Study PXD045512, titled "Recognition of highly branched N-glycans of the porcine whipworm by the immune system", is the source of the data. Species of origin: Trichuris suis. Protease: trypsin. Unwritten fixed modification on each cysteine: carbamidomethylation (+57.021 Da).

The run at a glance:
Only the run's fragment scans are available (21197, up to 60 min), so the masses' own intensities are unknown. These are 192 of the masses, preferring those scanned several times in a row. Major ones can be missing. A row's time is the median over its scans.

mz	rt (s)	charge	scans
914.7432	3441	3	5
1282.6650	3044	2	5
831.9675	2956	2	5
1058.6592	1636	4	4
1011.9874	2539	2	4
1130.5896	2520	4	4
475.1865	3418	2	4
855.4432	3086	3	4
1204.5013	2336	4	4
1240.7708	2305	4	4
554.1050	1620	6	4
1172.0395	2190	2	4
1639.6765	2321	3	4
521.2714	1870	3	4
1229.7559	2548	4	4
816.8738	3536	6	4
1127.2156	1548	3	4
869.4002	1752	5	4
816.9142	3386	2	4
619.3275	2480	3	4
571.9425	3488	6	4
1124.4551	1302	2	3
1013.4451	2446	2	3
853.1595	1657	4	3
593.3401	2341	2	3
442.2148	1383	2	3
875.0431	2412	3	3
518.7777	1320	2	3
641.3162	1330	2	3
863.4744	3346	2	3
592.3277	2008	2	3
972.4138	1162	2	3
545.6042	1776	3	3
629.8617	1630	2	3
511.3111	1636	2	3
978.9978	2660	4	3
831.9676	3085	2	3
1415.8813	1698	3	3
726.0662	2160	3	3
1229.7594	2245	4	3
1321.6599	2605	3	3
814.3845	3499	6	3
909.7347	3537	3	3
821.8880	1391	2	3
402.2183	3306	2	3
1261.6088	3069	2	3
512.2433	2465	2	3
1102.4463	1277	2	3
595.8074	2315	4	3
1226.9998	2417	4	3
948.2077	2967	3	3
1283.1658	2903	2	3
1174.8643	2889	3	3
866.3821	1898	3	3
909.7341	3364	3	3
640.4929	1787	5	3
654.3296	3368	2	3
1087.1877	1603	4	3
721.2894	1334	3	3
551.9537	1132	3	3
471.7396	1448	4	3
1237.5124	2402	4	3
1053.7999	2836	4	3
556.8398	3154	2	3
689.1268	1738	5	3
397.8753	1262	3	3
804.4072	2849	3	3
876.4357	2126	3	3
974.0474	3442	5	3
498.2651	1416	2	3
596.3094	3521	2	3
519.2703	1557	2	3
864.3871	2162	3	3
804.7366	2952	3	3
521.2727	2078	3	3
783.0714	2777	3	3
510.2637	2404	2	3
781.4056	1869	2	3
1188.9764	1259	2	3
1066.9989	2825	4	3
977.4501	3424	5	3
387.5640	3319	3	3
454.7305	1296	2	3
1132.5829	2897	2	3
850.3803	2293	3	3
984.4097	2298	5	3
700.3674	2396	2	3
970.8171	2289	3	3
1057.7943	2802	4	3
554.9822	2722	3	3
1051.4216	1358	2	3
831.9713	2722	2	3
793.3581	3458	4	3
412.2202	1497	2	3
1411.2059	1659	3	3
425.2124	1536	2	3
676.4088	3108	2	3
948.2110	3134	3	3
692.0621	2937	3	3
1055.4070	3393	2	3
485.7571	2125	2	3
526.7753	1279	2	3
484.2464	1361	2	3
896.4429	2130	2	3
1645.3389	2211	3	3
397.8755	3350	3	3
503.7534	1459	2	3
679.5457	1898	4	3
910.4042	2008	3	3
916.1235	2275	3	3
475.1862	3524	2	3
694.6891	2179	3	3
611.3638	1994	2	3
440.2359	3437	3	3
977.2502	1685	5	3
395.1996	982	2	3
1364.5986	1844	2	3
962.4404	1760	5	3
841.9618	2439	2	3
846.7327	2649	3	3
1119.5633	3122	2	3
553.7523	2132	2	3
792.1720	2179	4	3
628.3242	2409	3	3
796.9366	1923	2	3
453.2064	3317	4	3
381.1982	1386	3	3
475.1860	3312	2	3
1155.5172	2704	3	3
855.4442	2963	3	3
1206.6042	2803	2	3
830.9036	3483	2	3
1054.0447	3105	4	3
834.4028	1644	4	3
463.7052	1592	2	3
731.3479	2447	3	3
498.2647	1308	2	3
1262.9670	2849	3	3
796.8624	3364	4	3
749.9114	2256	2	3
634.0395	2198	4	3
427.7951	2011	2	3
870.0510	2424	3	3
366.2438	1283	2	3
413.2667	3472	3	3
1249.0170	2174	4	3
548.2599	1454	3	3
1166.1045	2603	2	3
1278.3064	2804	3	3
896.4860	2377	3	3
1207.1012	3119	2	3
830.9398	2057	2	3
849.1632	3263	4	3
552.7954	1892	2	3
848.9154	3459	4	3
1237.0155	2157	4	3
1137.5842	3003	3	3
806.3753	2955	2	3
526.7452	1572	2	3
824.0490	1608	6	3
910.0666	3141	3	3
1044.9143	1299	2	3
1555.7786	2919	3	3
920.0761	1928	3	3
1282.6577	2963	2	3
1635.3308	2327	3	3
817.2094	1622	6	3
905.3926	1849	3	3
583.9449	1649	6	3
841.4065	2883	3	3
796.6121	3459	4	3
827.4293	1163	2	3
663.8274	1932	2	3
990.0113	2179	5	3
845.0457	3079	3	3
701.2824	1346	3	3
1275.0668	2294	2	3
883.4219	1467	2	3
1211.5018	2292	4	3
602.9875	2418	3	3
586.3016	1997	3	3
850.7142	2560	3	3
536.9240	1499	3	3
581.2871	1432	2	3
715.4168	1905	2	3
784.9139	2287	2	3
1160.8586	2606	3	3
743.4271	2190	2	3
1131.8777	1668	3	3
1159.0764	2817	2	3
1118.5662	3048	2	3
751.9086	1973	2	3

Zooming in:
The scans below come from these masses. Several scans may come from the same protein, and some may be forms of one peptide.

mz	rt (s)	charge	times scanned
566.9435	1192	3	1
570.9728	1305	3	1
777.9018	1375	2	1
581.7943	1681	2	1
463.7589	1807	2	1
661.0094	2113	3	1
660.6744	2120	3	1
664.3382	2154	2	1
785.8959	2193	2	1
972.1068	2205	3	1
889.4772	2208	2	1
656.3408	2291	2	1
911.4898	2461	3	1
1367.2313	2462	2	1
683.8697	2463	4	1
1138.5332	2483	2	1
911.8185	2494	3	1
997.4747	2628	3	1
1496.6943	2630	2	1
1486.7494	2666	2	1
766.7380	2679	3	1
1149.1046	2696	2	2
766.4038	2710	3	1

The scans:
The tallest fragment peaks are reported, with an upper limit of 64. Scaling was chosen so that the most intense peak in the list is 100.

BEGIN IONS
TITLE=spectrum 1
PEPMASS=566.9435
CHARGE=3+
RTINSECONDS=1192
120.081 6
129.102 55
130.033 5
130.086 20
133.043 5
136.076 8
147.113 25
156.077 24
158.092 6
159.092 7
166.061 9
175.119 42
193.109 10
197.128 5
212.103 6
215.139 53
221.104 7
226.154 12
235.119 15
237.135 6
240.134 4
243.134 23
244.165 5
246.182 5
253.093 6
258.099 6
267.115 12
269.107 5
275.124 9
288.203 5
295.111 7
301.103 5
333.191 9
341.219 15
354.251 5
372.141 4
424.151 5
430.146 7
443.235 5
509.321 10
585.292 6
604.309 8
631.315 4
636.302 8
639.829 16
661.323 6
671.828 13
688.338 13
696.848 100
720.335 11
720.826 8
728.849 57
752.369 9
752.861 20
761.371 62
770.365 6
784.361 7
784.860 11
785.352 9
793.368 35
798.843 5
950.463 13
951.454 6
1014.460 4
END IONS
What each peak is: 175.119 (y1), 585.292 (y4), 770.365 (y6), 1014.460 (y8), 636.302 (y10++), 671.828 (y11++), 728.849 (y12++), 793.368 (y13++), 243.134 (b2), 158.092 (y1-NH3), 950.463 (y8-CH4SO), 604.309 (y10-CH4SO++), 639.829 (y11-CH4SO++), 696.848 (y12-CH4SO++), 720.335 (y12-NH3++), 761.371 (y13-CH4SO++), 784.361 (y13-H2O++), 784.860 (y13-NH3++), 215.139 (a2), 443.235 (NATR internal), 133.043 (imm. C(cam))
Top candidate: IENATRPM[+15.9949]NACLHR
Estimated confidence: very strong, 99%
Alternatives: none close

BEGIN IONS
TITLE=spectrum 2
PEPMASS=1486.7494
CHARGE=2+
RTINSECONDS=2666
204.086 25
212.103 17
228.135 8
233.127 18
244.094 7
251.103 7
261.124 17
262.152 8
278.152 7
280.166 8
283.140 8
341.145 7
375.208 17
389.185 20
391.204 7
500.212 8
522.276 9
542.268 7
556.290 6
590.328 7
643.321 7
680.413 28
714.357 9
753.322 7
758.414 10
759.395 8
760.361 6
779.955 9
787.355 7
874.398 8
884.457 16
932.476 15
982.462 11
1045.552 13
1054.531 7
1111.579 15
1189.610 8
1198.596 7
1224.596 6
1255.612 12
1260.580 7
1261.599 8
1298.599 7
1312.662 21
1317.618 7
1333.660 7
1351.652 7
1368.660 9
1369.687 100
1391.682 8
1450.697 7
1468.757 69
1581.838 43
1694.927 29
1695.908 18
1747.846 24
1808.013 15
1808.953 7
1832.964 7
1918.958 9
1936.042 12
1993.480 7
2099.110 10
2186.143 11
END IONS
What each peak is: 556.290 (y4), 643.321 (y5), 714.357 (y6), 884.457 (y8), 1111.579 (y11), 1312.662 (y14), 1369.687 (y15), 1468.757 (y16), 1581.838 (y17), 1694.927 (y18), 1808.013 (y19), 1936.042 (y20), 2099.110 (y21), 2186.143 (y22), 787.355 (b8), 874.398 (b9), 1391.682 (b13), 1918.958 (b20), 1351.652 (y15-H2O), 1260.580 (b12-H2O), 228.135 (GGI internal), 251.103 (SY internal)
Top candidate: STVDAANQSYQLLIVGGGSGGIGLASYFAR
Estimated confidence: very strong, 99%
Alternatives: none close

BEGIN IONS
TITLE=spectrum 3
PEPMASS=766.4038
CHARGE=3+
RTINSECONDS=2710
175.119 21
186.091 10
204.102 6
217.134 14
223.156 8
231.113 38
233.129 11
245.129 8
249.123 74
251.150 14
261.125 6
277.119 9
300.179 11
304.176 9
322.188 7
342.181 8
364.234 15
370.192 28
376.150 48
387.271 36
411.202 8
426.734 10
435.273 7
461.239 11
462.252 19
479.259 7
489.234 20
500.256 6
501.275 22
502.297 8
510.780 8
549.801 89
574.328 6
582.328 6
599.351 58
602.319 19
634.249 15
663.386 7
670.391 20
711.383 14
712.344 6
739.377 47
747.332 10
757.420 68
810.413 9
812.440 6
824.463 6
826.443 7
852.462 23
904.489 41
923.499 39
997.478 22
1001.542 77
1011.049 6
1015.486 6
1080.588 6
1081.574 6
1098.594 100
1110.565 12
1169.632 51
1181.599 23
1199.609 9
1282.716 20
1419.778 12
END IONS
What each peak is: 175.119 (y1), 387.271 (y3), 502.297 (y4), 599.351 (y5), 300.179 (y5++), 670.391 (y6), 757.420 (y7), 904.489 (y8), 1001.542 (y9), 501.275 (y9++), 1098.594 (y10), 549.801 (y10++), 1169.632 (y11), 1282.716 (y12), 1419.778 (y13), 1011.049 (y18++), 277.119 (b2), 1015.486 (b8), 1199.609 (b10), 582.328 (y5-NH3), 1080.588 (y10-H2O), 1081.574 (y10-NH3), 634.249 (b5-H2O), 747.332 (b6-H2O), 997.478 (b8-H2O), 1110.565 (b9-H2O), 1181.599 (b10-H2O), 249.123 (a2), 217.134 (FP-CO internal), 223.156 (LH-CO internal), 233.129 (PY-CO internal), 245.129 (FP internal), 251.150 (LH internal), 261.125 (PY internal), 322.188 (HIA internal), 342.181 (PPF internal), 364.234 (ILH internal), 376.150 (PYD internal), 435.273 (LHIA internal), 479.259 (DILH internal), 489.234 (PYDI internal), 602.319 (PYDIL internal), 739.377 (PYDILH internal)
Top candidate: EFPYDILHIAPPFSAPDVLR
Estimated confidence: very strong, 99%
Alternatives: none close

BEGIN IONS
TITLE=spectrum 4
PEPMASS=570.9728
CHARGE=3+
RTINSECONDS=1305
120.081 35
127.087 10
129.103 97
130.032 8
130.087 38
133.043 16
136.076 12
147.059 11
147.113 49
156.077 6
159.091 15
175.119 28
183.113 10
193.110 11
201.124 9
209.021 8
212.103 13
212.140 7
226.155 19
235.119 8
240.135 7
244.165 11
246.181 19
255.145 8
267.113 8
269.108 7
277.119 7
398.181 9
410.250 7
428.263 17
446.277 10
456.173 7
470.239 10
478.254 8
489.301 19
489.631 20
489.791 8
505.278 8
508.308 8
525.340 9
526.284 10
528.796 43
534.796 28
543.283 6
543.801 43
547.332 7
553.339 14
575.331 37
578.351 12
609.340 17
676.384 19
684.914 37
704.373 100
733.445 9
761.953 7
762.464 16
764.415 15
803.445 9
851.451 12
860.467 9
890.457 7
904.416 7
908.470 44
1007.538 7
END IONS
What each peak is: 147.113 (y1), 578.351 (y5), 764.415 (y7), 851.451 (y8), 908.470 (y9), 1007.538 (y10), 428.263 (b4), 575.331 (b5), 704.373 (b6), 803.445 (b7), 860.467 (b8), 129.103 (y1-H2O), 130.087 (y1-NH3), 890.457 (y9-H2O), 120.081 (b2-NH3++), 410.250 (b4-H2O), 547.332 (a5)
Top candidate: RVATFEVGSGETTTKK
Estimated confidence: very strong, 99%
Alternatives: none close

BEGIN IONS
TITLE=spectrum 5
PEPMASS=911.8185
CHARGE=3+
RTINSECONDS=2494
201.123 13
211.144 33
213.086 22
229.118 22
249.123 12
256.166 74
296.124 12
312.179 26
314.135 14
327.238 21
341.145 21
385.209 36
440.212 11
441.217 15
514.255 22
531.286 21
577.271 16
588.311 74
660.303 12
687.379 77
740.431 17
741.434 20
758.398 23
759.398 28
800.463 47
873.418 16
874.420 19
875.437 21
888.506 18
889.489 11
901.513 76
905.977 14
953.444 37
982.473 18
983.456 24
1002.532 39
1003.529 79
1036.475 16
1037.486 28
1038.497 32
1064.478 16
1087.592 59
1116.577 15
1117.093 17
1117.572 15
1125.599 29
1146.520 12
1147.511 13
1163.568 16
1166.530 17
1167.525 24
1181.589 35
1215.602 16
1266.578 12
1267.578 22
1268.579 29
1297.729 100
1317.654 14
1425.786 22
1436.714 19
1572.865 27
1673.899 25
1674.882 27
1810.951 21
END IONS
What each peak is: 531.286 (y5), 588.311 (y6), 687.379 (y7), 800.463 (y8), 901.513 (y9), 1087.592 (y10), 1297.729 (y12), 1425.786 (y13), 1572.865 (y14), 1673.899 (y15), 1810.951 (y16), 905.977 (y16++), 1125.599 (y20++), 256.166 (b3), 1436.714 (b13), 514.255 (y5-NH3), 1116.577 (y20-H2O++), 1181.589 (y21-NH3++), 201.123 (VE-CO internal), 211.144 (PL internal), 229.118 (VE internal), 249.123 (TF internal), 341.145 (EPN internal), 385.209 (GVVE internal), 440.212 (VEPN internal), 577.271 (PNEVH internal)
Top candidate: VGVVEPNEVHTFQPLWTLVGGGLQ[+0.9840]R
Estimated confidence: strong, 90%
Alternatives: none close

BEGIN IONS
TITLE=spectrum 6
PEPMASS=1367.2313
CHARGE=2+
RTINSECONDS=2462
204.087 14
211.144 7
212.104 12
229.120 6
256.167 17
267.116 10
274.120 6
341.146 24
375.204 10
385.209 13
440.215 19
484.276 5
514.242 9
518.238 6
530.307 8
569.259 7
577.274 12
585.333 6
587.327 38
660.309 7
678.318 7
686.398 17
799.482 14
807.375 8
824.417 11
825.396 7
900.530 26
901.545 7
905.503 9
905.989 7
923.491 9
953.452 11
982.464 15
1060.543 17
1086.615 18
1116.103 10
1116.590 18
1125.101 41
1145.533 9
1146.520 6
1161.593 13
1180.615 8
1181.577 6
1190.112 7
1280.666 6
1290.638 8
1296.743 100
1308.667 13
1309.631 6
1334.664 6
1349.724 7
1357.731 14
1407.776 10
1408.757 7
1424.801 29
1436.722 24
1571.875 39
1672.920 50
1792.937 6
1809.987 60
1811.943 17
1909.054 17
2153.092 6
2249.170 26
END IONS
What each peak is: 530.307 (y5), 587.327 (y6), 686.398 (y7), 799.482 (y8), 900.530 (y9), 1086.615 (y10), 1296.743 (y12), 1424.801 (y13), 1571.875 (y14), 1672.920 (y15), 1809.987 (y16), 905.503 (y16++), 1909.054 (y17), 2249.170 (y20), 1125.101 (y20++), 256.167 (b3), 484.276 (b5), 824.417 (b8), 923.491 (b9), 1060.543 (b10), 1161.593 (b11), 1308.667 (b12), 1436.722 (b13), 1407.776 (y13-NH3), 1116.103 (y20-H2O++), 1116.590 (y20-NH3++), 1180.615 (y21-H2O++), 1280.666 (a12), 1357.731 (p-H2O++), 211.144 (PL internal), 212.104 (PN internal), 229.120 (VE internal), 341.146 (EPN internal), 385.209 (GVVE internal), 440.215 (VEPN internal), 514.242 (HTFQ internal), 577.274 (PNEVH internal), 678.318 (PNEVHT internal)
Top candidate: VGVVEPNEVHTFQPLWTLVGGGLQR selected as M+1
Estimated confidence: very strong, 98%
Alternatives: none close

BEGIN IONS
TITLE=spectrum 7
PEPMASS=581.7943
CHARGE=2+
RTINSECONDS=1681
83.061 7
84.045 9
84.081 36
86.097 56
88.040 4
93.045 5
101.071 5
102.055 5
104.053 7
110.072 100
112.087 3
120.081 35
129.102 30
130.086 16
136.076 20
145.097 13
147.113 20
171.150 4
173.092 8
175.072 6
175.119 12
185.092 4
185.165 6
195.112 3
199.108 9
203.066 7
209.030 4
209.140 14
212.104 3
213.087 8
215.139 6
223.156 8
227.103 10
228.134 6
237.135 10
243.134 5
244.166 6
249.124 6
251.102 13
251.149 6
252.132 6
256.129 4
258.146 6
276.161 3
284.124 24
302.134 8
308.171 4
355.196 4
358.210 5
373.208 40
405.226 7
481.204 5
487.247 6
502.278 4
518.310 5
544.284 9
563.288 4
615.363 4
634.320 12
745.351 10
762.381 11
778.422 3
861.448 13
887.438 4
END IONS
What each peak is: 147.113 (y1), 373.208 (y3), 487.247 (y4), 634.320 (y5), 762.381 (y6), 861.448 (y7), 203.066 (b2), 302.134 (b3), 887.438 (b8), 129.102 (y1-H2O), 130.086 (y1-NH3), 258.146 (y2-H2O), 355.196 (y3-H2O), 745.351 (y6-NH3), 284.124 (b3-H2O), 88.040 (a1), 175.072 (a2), 84.045 (imm. E-H2O), 84.081 (imm. K-NH3), 101.071 (imm. Q), 102.055 (imm. E), 120.081 (imm. F)
Top candidate: DSVVQFNPEK
Estimated confidence: strong, 90%
Alternatives: none close

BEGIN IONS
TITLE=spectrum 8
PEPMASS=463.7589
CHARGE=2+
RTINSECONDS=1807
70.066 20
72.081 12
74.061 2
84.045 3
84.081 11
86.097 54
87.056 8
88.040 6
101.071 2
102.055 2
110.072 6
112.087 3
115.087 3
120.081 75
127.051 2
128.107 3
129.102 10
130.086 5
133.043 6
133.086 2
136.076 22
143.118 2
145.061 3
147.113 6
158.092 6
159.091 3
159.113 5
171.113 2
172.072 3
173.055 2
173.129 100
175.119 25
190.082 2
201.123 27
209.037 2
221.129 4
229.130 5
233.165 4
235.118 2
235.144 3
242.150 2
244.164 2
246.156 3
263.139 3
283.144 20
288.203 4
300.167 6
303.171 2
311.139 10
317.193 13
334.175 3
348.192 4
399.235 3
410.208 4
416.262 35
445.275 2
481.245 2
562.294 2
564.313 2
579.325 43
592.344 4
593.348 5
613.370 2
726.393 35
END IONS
What each peak is: 175.119 (y1), 246.156 (y2), 317.193 (y3), 416.262 (y4), 579.325 (y5), 726.393 (y6), 201.123 (b2), 348.192 (b3), 158.092 (y1-NH3), 229.130 (y2-NH3), 300.167 (y3-NH3), 399.235 (y4-NH3), 562.294 (y5-NH3), 173.129 (a2), 143.118 (VA-CO internal), 171.113 (VA internal), 235.144 (YV-CO internal), 242.150 (VAA internal), 263.139 (YV internal), 283.144 (FY-CO internal), 311.139 (FY internal), 334.175 (YVA internal), 410.208 (FYV internal), 481.245 (FYVA internal), 72.081 (imm. V), 86.097 (imm. L/I), 112.087 (imm. R-NH3), 120.081 (imm. F), 136.076 (imm. Y)
Top candidate: SLFYVAAR
Estimated confidence: very strong, 99%
Alternatives: none close

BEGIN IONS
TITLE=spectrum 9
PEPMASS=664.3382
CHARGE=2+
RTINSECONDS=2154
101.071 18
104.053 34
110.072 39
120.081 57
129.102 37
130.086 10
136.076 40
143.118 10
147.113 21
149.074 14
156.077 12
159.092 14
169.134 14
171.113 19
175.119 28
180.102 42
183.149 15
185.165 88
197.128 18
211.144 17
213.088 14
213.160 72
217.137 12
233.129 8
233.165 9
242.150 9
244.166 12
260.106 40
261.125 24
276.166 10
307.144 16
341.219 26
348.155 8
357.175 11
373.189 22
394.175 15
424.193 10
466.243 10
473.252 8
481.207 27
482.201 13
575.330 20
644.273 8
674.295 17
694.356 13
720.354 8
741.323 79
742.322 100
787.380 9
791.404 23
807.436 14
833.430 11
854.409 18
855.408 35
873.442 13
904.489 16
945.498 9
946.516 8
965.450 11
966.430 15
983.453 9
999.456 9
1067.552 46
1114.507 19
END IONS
What each peak is: 175.119 (y1), 575.330 (y4), 791.404 (y6), 904.489 (y7), 1067.552 (y8), 261.125 (b2), 424.193 (b3), 197.128 (b2-CH4SO), 233.129 (a2), 104.053 (imm. M), 136.076 (imm. Y), 159.092 (imm. W)
Top candidate: IM[+15.9949]YLTDWTLR
Estimated confidence: very strong, 99%
Alternatives: none close
Probably mixed in: VLMQLPYSSCK (2+, m/z 663.33): 147.113 (y1), 213.160 (b2), 307.144 (y2), 394.175 (y3), 481.207 (y4), 644.273 (y5), 741.323 (y6), 854.409 (y7)

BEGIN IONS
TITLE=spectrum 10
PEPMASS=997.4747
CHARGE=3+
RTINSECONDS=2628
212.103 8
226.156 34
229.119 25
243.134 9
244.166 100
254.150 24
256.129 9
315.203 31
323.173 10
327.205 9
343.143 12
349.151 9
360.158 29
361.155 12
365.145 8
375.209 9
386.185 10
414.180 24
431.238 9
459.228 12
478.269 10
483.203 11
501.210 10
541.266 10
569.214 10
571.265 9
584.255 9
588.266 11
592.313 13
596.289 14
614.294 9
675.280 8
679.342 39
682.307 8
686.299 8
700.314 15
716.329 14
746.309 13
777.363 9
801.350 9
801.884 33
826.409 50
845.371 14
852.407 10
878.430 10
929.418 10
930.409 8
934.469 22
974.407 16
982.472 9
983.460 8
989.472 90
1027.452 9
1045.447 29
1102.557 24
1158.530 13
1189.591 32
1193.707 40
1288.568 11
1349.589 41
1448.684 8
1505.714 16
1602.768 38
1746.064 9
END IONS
What each peak is: 244.166 (y2), 315.203 (y3), 478.269 (y4), 592.313 (y5), 679.342 (y6), 826.409 (y7), 989.472 (y8), 1102.557 (y9), 1189.591 (y10), 1448.684 (y12), 1505.714 (y13), 1602.768 (y14), 801.884 (y14++), 852.407 (y15++), 229.119 (b2), 360.158 (b3), 459.228 (b4), 588.266 (b5), 716.329 (b7), 845.371 (b8), 974.407 (b9), 1045.447 (b10), 1158.530 (b11), 226.156 (y2-H2O), 1027.452 (b10-H2O), 243.134 (LE internal), 254.150 (PGV internal), 256.129 (TPG internal), 343.143 (CSI-H2O internal), 349.151 (FSN internal), 361.155 (CSI internal), 365.145 (SNY internal), 414.180 (PGVC internal), 501.210 (PGVCS internal), 614.294 (PGVCSI internal)
Top candidate: LDMVEGAEEALETPGVCSIYFSNYAPK
Estimated confidence: strong, 90%
Alternatives: none close

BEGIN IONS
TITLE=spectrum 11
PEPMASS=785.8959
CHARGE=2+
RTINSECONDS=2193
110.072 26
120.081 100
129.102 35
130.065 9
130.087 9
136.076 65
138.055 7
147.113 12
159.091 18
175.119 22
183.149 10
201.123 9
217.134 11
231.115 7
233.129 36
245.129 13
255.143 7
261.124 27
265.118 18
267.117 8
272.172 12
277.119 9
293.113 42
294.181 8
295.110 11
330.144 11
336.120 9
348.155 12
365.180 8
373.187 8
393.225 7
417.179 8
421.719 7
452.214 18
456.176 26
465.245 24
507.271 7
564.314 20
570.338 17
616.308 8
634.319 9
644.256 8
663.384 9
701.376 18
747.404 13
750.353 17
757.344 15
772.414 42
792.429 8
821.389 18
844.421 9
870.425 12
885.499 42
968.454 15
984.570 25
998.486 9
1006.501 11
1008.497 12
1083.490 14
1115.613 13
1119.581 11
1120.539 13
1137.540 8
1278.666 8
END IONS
What each peak is: 175.119 (y1), 272.172 (y2), 570.338 (y5), 701.376 (y6), 772.414 (y7), 885.499 (y8), 984.570 (y9), 1115.613 (y10), 1278.666 (y11), 293.113 (b2), 456.176 (b3), 255.143 (y2-NH3), 265.118 (a2), 136.076 (imm. Y)
Top candidate: YEYMVIAMGIQPR
Estimated confidence: strong, 90%
Alternatives: none close

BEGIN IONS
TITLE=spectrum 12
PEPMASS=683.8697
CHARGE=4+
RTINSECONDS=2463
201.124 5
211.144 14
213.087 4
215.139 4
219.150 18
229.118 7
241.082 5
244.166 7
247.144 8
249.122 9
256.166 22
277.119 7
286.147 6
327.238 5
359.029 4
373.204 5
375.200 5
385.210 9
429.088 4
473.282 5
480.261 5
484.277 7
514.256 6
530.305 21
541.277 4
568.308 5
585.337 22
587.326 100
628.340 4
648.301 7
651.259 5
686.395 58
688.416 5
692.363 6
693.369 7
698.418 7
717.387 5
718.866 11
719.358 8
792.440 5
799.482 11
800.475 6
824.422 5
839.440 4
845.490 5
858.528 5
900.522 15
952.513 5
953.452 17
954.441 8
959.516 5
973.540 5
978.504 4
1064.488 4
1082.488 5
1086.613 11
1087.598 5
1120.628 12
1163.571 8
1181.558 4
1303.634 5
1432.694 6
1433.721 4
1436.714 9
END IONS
Compared with scan 5, this peptide measures about 0.98 Da lighter. Shared peaks include scan 5's b3 and b13. Shifted by that mass: scan 5's y5 to 530.305, y6 to 587.326, y7 to 686.395, y8 to 799.482, y9 to 900.522.
What each peak is: 473.282 (y4), 530.305 (y5), 587.326 (y6), 686.395 (y7), 799.482 (y8), 900.522 (y9), 1086.613 (y10), 256.166 (b3), 484.277 (b5), 824.422 (b8), 1436.714 (b13), 718.866 (b13++), 286.147 (y2-NH3), 201.124 (VE-CO internal), 211.144 (PL internal), 215.139 (TL internal), 229.118 (VE internal), 249.122 (TF internal), 385.210 (GVVE internal)
Top candidate: VGVVEPNEVHTFQPLWTLVGGGLQR
Estimated confidence: strong, 90%
Alternatives: none close

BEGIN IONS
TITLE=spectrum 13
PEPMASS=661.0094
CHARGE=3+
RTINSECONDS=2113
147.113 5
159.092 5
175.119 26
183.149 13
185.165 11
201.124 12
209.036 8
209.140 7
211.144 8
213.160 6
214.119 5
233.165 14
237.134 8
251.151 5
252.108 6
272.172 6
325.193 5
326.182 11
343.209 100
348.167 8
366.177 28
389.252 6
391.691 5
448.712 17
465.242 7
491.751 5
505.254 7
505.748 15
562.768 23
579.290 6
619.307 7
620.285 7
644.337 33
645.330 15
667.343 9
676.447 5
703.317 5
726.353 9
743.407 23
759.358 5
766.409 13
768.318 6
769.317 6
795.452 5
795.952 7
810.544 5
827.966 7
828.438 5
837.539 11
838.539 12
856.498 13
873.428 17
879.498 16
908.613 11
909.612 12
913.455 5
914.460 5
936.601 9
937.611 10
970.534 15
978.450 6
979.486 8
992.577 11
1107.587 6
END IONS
What each peak is: 175.119 (y1), 343.209 (y3), 644.337 (y6), 743.407 (y7), 856.498 (y8), 970.534 (y9), 1107.587 (y10), 366.177 (b3), 465.242 (b4), 579.290 (b5), 726.353 (b6), 873.428 (b7), 505.748 (b8++), 562.768 (b9++), 619.307 (b10++), 326.182 (y3-NH3), 348.167 (b3-H2O), 201.124 (a2), 185.165 (LV-CO internal), 209.140 (HV-CO internal), 213.160 (LV internal), 214.119 (VN internal), 237.134 (HV internal), 251.151 (LH internal), 252.108 (HN internal)
Top candidate: DLHVNFFHNLVSVDPAR selected as M+1
Estimated confidence: very strong, 99%
Alternatives: none close

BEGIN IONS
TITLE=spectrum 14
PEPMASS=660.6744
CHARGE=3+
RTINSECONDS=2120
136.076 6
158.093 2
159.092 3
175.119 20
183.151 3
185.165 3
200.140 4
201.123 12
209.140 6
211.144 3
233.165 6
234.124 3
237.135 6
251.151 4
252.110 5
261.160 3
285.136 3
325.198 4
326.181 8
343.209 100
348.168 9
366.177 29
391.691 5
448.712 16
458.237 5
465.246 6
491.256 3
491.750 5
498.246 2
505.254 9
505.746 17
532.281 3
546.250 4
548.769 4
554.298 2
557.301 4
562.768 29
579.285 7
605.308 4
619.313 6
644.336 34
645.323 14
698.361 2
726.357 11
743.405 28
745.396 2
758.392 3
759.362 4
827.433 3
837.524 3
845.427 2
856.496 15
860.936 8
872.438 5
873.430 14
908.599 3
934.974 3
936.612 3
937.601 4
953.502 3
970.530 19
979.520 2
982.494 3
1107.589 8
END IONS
What each peak is: 175.119 (y1), 343.209 (y3), 458.237 (y4), 557.301 (y5), 644.336 (y6), 743.405 (y7), 856.496 (y8), 970.530 (y9), 1107.589 (y10), 554.298 (y10++), 758.392 (y13++), 366.177 (b3), 465.246 (b4), 579.285 (b5), 726.357 (b6), 873.430 (b7), 505.746 (b8++), 562.768 (b9++), 619.313 (b10++), 158.093 (y1-NH3), 325.198 (y3-H2O), 326.181 (y3-NH3), 953.502 (y9-NH3), 348.168 (b3-H2O), 201.123 (a2), 698.361 (a6), 845.427 (a7), 209.140 (HV-CO internal), 237.135 (HV internal), 251.151 (LH internal), 252.110 (HN internal), 285.136 (FH internal), 498.246 (HVNF internal), 546.250 (NFFH internal)
Top candidate: DLHVNFFHNLVSVDPAR
Estimated confidence: very strong, 99%
Alternatives: none close

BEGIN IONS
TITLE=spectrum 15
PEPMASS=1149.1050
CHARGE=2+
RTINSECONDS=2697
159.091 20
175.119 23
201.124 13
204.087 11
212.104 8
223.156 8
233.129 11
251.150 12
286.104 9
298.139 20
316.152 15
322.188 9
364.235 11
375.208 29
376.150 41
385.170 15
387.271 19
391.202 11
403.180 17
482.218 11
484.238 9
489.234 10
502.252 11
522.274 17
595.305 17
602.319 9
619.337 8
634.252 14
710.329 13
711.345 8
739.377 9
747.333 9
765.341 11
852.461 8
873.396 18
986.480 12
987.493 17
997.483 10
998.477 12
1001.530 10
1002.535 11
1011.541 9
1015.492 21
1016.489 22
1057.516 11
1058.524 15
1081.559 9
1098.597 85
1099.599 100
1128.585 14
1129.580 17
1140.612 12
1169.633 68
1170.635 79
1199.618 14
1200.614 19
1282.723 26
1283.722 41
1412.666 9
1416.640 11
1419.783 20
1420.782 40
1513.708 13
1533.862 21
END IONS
Same neutral mass as scan 3, in a different charge state and at about the same time. Recurring here: scan 3's b10, y1, y3, y9, y10, y11, y12 and y13.
What each peak is: 175.119 (y1), 387.271 (y3), 1001.530 (y9), 1098.597 (y10), 1169.633 (y11), 1282.723 (y12), 1419.783 (y13), 765.341 (b6), 1015.492 (b8), 1128.585 (b9), 1199.618 (b10), 1081.559 (y10-NH3), 1002.535 (y18-NH3++), 634.252 (b5-H2O), 747.333 (b6-H2O), 997.483 (b8-H2O), 987.493 (a8), 322.188 (HIA internal), 364.235 (ILH internal), 376.150 (PYD internal), 489.234 (PYDI internal), 602.319 (PYDIL internal), 739.377 (PYDILH internal), 1016.489 (b8 isotope), 1099.599 (y10 isotope), 1129.580 (b9 isotope), 1170.635 (y11 isotope), 1200.614 (b10 isotope), 1283.722 (y12 isotope)
Top candidate: EFPYDILHIAPPFSAPDVLR
Estimated confidence: strong, 90%
Alternatives: none close

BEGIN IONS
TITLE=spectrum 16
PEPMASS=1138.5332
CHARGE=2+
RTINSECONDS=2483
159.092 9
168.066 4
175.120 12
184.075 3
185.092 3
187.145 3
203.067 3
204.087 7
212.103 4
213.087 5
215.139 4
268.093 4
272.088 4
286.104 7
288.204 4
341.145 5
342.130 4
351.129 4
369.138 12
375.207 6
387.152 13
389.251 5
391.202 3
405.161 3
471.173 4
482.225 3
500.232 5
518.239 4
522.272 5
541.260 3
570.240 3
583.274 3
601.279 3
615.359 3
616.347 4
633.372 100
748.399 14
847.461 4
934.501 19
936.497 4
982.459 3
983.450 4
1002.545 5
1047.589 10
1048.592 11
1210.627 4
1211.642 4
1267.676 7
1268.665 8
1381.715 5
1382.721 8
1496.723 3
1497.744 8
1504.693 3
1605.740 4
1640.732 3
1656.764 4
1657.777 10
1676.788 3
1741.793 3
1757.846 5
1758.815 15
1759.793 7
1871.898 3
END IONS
What each peak is: 175.120 (y1), 288.204 (y2), 389.251 (y3), 633.372 (y5), 748.399 (y6), 847.461 (y7), 934.501 (y8), 1047.589 (y9), 1210.627 (y10), 1267.676 (y11), 1382.721 (y12), 1497.744 (y13), 1657.777 (y14), 1758.815 (y15), 1871.898 (y16), 203.067 (b2), 405.161 (b4), 518.239 (b5), 615.359 (y5-H2O), 616.347 (y5-NH3), 1640.732 (y14-NH3), 1741.793 (y15-NH3), 286.104 (b3-H2O), 387.152 (b4-H2O), 500.232 (b5-H2O), 601.279 (b6-H2O), 185.092 (DP-CO internal), 187.145 (TL-CO internal), 213.087 (DP internal), 215.139 (TL internal), 1048.592 (y9 isotope)
Top candidate: DSTTLTCDN[+0.9840]GYLSVDPFTLR
Estimated confidence: weak, 55%
Alternatives: DSTTLTCDNGYLSVDPFTLR selected as M+1 - very weak, 35%
Either deamidation, or the instrument picked a heavier isotope.

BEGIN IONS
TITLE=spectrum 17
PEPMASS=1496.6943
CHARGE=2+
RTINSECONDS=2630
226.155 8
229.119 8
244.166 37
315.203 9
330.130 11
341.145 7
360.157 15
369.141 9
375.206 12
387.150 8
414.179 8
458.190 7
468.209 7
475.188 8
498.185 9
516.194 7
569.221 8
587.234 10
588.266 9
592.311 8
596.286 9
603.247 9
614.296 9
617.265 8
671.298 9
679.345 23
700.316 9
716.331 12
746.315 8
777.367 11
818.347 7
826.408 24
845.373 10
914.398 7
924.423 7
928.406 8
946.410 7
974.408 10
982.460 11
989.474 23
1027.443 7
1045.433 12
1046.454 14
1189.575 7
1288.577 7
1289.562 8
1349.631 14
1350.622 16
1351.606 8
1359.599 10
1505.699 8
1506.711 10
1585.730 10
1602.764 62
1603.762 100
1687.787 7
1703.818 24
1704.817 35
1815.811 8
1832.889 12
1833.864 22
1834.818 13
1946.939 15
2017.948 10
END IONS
What each peak is: 244.166 (y2), 315.203 (y3), 592.311 (y5), 679.345 (y6), 826.408 (y7), 989.474 (y8), 1189.575 (y10), 1349.631 (y11), 1505.699 (y13), 1602.764 (y14), 1703.818 (y15), 1832.889 (y16), 229.119 (b2), 360.157 (b3), 588.266 (b5), 716.331 (b7), 845.373 (b8), 974.408 (b9), 1045.433 (b10), 226.155 (y2-H2O), 1585.730 (y14-NH3), 1815.811 (y16-NH3), 1027.443 (b10-H2O), 330.130 (AEE internal), 387.150 (EGAE internal), 414.179 (PGVC internal), 475.188 (DMVE internal), 614.296 (PGVCSI internal), 1506.711 (y13 isotope), 1603.762 (y14 isotope), 1704.817 (y15 isotope)
Top candidate: LDMVEGAEEALETPGVCSIYFSNYAPK selected as M+2
Estimated confidence: very strong, 99%
Alternatives: none close

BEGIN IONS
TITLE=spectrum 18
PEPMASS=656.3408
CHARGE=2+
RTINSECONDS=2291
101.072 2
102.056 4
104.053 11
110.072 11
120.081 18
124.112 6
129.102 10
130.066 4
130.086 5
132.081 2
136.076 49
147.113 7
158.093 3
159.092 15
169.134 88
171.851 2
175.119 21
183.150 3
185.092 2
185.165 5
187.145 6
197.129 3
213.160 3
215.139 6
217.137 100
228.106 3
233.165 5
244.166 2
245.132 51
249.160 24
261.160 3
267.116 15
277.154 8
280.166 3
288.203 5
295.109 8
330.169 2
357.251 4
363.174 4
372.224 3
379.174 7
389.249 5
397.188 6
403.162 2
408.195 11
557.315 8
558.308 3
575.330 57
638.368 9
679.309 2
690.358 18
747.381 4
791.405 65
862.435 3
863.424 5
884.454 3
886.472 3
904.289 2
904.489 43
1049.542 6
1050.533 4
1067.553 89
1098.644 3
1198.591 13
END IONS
Compared with scan 9, the neutral mass is about 15.99 Da lighter. The peaks in common include scan 9's y1, y4, y6, y7 and y8. Moved by the same mass: that scan's b2 to 245.132, b3 to 408.195.
What each peak is: 175.119 (y1), 288.203 (y2), 389.249 (y3), 575.330 (y4), 690.358 (y5), 791.405 (y6), 904.489 (y7), 1067.553 (y8), 1198.591 (y9), 245.132 (b2), 408.195 (b3), 158.093 (y1-NH3), 372.224 (y3-NH3), 557.315 (y4-H2O), 558.308 (y4-NH3), 886.472 (y7-H2O), 1049.542 (y8-H2O), 1050.533 (y8-NH3), 217.137 (a2), 187.145 (LT-CO internal), 197.129 (LT-H2O internal), 215.139 (LT internal), 249.160 (YL-CO internal), 267.116 (MY-CO internal), 277.154 (YL internal), 295.109 (MY internal), 330.169 (LTD internal), 403.162 (TDW internal), 104.053 (imm. M), 136.076 (imm. Y), 159.092 (imm. W)
Top candidate: IMYLTDWTLR
Estimated confidence: very strong, 99%
Alternatives: none close

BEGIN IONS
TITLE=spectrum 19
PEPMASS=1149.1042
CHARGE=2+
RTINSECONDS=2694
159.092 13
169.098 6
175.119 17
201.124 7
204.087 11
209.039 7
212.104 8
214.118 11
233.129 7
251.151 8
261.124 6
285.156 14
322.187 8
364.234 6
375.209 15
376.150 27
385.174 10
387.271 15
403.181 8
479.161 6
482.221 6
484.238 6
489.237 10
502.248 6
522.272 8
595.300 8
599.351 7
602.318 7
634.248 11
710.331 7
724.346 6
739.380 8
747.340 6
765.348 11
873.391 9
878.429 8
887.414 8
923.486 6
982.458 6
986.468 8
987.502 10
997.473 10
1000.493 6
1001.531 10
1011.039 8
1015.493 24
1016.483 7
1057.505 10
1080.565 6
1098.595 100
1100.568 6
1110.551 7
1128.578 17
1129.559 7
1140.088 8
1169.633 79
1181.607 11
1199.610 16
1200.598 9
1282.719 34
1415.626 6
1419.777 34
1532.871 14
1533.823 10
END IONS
The same precursor as scan 15 and at about the same time. The peaks in common include scan 15's b10, y1, y3, y9, y10, y11, y12 and y13.
What each peak is: 175.119 (y1), 387.271 (y3), 599.351 (y5), 1001.531 (y9), 1098.595 (y10), 1169.633 (y11), 1282.719 (y12), 1419.777 (y13), 1532.871 (y14), 1011.039 (y18++), 765.348 (b6), 878.429 (b7), 1015.493 (b8), 1128.578 (b9), 1199.610 (b10), 634.248 (b5-H2O), 747.340 (b6-H2O), 997.473 (b8-H2O), 1110.551 (b9-H2O), 1181.607 (b10-H2O), 1140.088 (p-H2O++), 169.098 (AP internal), 233.129 (PY-CO internal), 251.151 (LH internal), 261.124 (PY internal), 322.187 (HIA internal), 364.234 (ILH internal), 376.150 (PYD internal), 489.237 (PYDI internal), 602.318 (PYDIL internal), 739.380 (PYDILH internal)
Top candidate: EFPYDILHIAPPFSAPDVLR
Estimated confidence: very strong, 99%
Alternatives: none close

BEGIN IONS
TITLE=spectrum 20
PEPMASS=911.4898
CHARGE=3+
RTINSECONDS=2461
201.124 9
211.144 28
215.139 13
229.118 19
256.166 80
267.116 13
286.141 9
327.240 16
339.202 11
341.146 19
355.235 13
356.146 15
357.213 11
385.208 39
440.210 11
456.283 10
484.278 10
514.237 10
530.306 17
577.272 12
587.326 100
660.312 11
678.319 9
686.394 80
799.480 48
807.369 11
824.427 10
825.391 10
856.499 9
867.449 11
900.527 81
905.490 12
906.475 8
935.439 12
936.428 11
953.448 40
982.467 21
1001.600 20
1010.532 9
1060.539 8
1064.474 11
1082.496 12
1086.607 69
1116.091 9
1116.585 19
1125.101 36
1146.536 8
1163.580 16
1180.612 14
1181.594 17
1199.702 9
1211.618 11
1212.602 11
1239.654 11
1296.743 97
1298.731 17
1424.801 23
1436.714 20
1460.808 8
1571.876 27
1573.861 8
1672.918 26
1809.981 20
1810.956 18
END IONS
The same neutral mass as scan 12, at another charge and at about the same time. Recurring here: that scan's b5, b13, y5, y6, y7, y8, y9 and y10.
What each peak is: 530.306 (y5), 587.326 (y6), 686.394 (y7), 799.480 (y8), 900.527 (y9), 1086.607 (y10), 1199.702 (y11), 1296.743 (y12), 1424.801 (y13), 1571.876 (y14), 1672.918 (y15), 1809.981 (y16), 905.490 (y16++), 1125.101 (y20++), 256.166 (b3), 355.235 (b4), 484.278 (b5), 1060.539 (b10), 1436.714 (b13), 1116.091 (y20-H2O++), 1116.585 (y20-NH3++), 1180.612 (y21-H2O++), 327.240 (a4), 456.283 (a5), 201.124 (VE-CO internal), 211.144 (PL internal), 215.139 (TL internal), 229.118 (VE internal), 339.202 (QPL internal), 341.146 (EPN internal), 385.208 (GVVE internal), 577.272 (PNEVH internal), 678.319 (PNEVHT internal)
Top candidate: VGVVEPNEVHTFQPLWTLVGGGLQR
Estimated confidence: very strong, 99%
Alternatives: none close

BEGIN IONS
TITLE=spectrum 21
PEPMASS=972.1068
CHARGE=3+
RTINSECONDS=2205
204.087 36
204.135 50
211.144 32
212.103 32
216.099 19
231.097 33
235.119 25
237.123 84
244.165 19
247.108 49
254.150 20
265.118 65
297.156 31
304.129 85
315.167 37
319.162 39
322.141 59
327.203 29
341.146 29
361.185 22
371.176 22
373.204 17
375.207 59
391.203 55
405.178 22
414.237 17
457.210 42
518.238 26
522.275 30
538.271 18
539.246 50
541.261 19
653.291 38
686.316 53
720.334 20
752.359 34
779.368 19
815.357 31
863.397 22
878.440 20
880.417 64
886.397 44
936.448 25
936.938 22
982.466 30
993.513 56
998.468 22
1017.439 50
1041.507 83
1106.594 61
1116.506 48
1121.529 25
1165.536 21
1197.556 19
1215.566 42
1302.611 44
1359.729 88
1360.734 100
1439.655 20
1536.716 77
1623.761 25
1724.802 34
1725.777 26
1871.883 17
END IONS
What each peak is: 204.135 (y2), 319.162 (y3), 539.246 (y5), 686.316 (y6), 815.357 (y7), 886.397 (y8), 1017.439 (y9), 1116.506 (y10), 1215.566 (y11), 1302.611 (y12), 1439.655 (y13), 720.334 (y13++), 1536.716 (y14), 1623.761 (y15), 1724.802 (y16), 1871.883 (y17), 936.448 (y17++), 1041.507 (y19++), 1121.529 (y20++), 265.118 (b2), 322.141 (b3), 1197.556 (y11-H2O), 247.108 (b2-H2O), 304.129 (b3-H2O), 237.123 (a2), 211.144 (PL internal), 235.119 (PH internal), 371.176 (CPL internal), 405.178 (AEFG internal)
Top candidate: YTGYTSCPLFTSPHSVVMAEFGYDGK
Estimated confidence: very strong, 99%
Alternatives: none close

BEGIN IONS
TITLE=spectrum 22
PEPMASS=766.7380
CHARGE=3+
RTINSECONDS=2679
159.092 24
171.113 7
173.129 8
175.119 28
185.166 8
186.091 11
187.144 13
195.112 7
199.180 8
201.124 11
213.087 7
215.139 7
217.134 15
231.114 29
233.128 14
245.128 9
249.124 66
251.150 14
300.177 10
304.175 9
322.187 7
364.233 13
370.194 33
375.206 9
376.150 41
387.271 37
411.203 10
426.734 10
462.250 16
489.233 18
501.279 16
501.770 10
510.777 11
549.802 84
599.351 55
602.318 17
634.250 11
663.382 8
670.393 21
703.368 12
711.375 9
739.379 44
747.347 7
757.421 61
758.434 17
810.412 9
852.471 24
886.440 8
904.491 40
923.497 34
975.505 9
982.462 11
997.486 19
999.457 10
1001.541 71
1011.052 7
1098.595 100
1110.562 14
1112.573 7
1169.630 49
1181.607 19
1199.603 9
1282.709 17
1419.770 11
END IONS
What each peak is: 175.119 (y1), 387.271 (y3), 599.351 (y5), 300.177 (y5++), 670.393 (y6), 757.421 (y7), 904.491 (y8), 1001.541 (y9), 501.279 (y9++), 1098.595 (y10), 549.802 (y10++), 1169.630 (y11), 1282.709 (y12), 1419.770 (y13), 1011.052 (y18++), 1199.603 (b10), 634.250 (b5-H2O), 997.486 (b8-H2O), 1110.562 (b9-H2O), 1181.607 (b10-H2O), 249.124 (a2), 195.112 (PP internal), 213.087 (PD internal), 217.134 (FP-CO internal), 245.128 (FP internal), 251.150 (LH internal), 322.187 (HIA internal), 364.233 (ILH internal), 376.150 (PYD internal), 489.233 (PYDI internal), 602.318 (PYDIL internal), 739.379 (PYDILH internal)
Top candidate: EFPYDILHIAPPFSAPDVLR selected as M+1
Estimated confidence: very strong, 99%
Alternatives: none close

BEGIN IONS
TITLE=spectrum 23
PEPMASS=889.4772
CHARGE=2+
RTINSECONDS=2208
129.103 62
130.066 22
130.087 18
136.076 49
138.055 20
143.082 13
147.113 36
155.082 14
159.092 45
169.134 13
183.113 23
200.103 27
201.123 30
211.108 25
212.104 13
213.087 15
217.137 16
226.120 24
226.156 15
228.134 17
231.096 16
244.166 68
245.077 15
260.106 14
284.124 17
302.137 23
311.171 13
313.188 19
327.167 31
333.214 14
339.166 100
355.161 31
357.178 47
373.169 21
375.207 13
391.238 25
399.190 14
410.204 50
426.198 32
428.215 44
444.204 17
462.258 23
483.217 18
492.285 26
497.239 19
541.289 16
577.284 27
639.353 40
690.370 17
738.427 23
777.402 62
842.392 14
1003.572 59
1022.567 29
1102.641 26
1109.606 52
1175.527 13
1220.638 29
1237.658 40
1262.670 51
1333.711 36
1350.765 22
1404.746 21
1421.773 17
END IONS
What each peak is: 147.113 (y1), 244.166 (y2), 391.238 (y3), 492.285 (y4), 639.353 (y5), 738.427 (y6), 1022.567 (y9), 1109.606 (y10), 1237.658 (y11), 1350.765 (y12), 1421.773 (y13), 357.178 (b3), 428.215 (b4), 541.289 (b5), 129.103 (y1-H2O), 130.087 (y1-NH3), 226.156 (y2-H2O), 1220.638 (y11-NH3), 1333.711 (y12-NH3), 1404.746 (y13-NH3), 211.108 (b2-H2O), 339.166 (b3-H2O), 410.204 (b4-H2O), 201.123 (a2), 200.103 (QA internal), 228.134 (VQ internal), 313.188 (QAL internal)
Top candidate: EVQALQSGNIVFTFPK
Estimated confidence: very strong, 99%
Alternatives: none close

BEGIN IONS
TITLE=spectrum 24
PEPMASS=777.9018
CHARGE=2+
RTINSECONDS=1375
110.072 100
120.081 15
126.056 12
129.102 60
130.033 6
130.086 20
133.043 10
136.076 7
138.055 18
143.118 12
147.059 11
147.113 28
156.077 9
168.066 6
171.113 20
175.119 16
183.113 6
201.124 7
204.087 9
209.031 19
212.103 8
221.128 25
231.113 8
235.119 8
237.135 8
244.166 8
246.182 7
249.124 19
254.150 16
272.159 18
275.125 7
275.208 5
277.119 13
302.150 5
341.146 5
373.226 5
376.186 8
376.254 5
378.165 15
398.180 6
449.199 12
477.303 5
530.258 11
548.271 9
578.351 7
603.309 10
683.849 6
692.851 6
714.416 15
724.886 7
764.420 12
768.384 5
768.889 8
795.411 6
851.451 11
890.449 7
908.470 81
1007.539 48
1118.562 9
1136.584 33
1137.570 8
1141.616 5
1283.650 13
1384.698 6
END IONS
Compared with scan 4, the neutral mass is about 156.11 Da lighter. Recurring here: scan 4's y1, y5, y7, y8, y9 and y10. Moved by the same mass: that scan's b4 to 272.159 (b3 here), b6 to 548.271 (b5 here).
What each peak is: 147.113 (y1), 275.208 (y2), 376.254 (y3), 477.303 (y4), 578.351 (y5), 764.420 (y7), 851.451 (y8), 908.470 (y9), 1007.539 (y10), 1136.584 (y11), 1283.650 (y12), 1384.698 (y13), 692.851 (y13++), 171.113 (b2), 272.159 (b3), 548.271 (b5), 129.102 (y1-H2O), 130.086 (y1-NH3), 1118.562 (y11-H2O), 683.849 (y13-H2O++), 254.150 (b3-H2O), 530.258 (b5-H2O), 143.118 (a2), 244.166 (a3), 221.128 (TF-CO internal), 231.113 (TF-H2O internal), 249.124 (TF internal), 277.119 (FE internal), 376.186 (FEV internal), 378.165 (TFE internal), 120.081 (imm. F)
Top candidate: VATFEVGSGETTTKK
Estimated confidence: very strong, 99%
Alternatives: none close

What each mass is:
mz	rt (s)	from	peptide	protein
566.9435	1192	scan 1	IENATRPM[+15.9949]NACLHR	Sulfide:quinone oxidoreductase, mitochondrial (A0A085MTY7)
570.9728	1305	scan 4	RVATFEVGSGETTTKK	Sulfide:quinone oxidoreductase, mitochondrial (A0A085MTY7)
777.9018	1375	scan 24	VATFEVGSGETTTKK	Sulfide:quinone oxidoreductase, mitochondrial (A0A085MTY7)
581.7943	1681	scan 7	DSVVQFNPEK	Sulfide:quinone oxidoreductase, mitochondrial (A0A085MTY7)
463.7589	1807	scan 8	SLFYVAAR	Sulfide:quinone oxidoreductase, mitochondrial (A0A085MTY7)
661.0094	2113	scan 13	DLHVNFFHNLVSVDPAR selected as M+1	Sulfide:quinone oxidoreductase, mitochondrial (A0A085MTY7)
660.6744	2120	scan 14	DLHVNFFHNLVSVDPAR	Sulfide:quinone oxidoreductase, mitochondrial (A0A085MTY7)
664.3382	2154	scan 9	IM[+15.9949]YLTDWTLR	Sulfide:quinone oxidoreductase, mitochondrial (A0A085MTY7)
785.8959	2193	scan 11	YEYMVIAMGIQPR	Sulfide:quinone oxidoreductase, mitochondrial (A0A085MTY7)
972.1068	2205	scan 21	YTGYTSCPLFTSPHSVVMAEFGYDGK	Sulfide:quinone oxidoreductase, mitochondrial (A0A085MTY7)
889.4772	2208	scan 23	EVQALQSGNIVFTFPK	Sulfide:quinone oxidoreductase, mitochondrial (A0A085MTY7)
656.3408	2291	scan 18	IMYLTDWTLR	Sulfide:quinone oxidoreductase, mitochondrial (A0A085MTY7)
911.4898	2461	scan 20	VGVVEPNEVHTFQPLWTLVGGGLQR	Sulfide:quinone oxidoreductase, mitochondrial (A0A085MTY7)
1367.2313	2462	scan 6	VGVVEPNEVHTFQPLWTLVGGGLQR selected as M+1	Sulfide:quinone oxidoreductase, mitochondrial (A0A085MTY7)
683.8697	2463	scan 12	VGVVEPNEVHTFQPLWTLVGGGLQR	Sulfide:quinone oxidoreductase, mitochondrial (A0A085MTY7)
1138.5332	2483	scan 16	DSTTLTCDN[+0.9840]GYLSVDPFTLR (uncertain)	Sulfide:quinone oxidoreductase, mitochondrial (A0A085MTY7)
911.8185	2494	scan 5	VGVVEPNEVHTFQPLWTLVGGGLQ[+0.9840]R	Sulfide:quinone oxidoreductase, mitochondrial (A0A085MTY7)
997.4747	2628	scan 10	LDMVEGAEEALETPGVCSIYFSNYAPK	Sulfide:quinone oxidoreductase, mitochondrial (A0A085MTY7)
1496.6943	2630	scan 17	LDMVEGAEEALETPGVCSIYFSNYAPK selected as M+2	Sulfide:quinone oxidoreductase, mitochondrial (A0A085MTY7)
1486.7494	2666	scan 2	STVDAANQSYQLLIVGGGSGGIGLASYFAR	Sulfide:quinone oxidoreductase, mitochondrial (A0A085MTY7)
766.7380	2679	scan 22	EFPYDILHIAPPFSAPDVLR selected as M+1	Sulfide:quinone oxidoreductase, mitochondrial (A0A085MTY7)
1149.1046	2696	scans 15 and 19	EFPYDILHIAPPFSAPDVLR	Sulfide:quinone oxidoreductase, mitochondrial (A0A085MTY7)
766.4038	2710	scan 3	EFPYDILHIAPPFSAPDVLR	Sulfide:quinone oxidoreductase, mitochondrial (A0A085MTY7)

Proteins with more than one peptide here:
- Scans 1, 2, 3, 4, 5, 6, 7, 8, 9, 10, 11, 12, 13, 14, 15, 16, 17, 18, 19, 20, 21, 22, 23 and 24: 15 peptides of Sulfide:quinone oxidoreductase, mitochondrial (M514_10751, A0A085MTY7). These scans cover residues 38-67, 74-112, 119-128, 174-213, 217-232, 244-253, 290-362, 433-458 and 473-480 of its 1286 residues.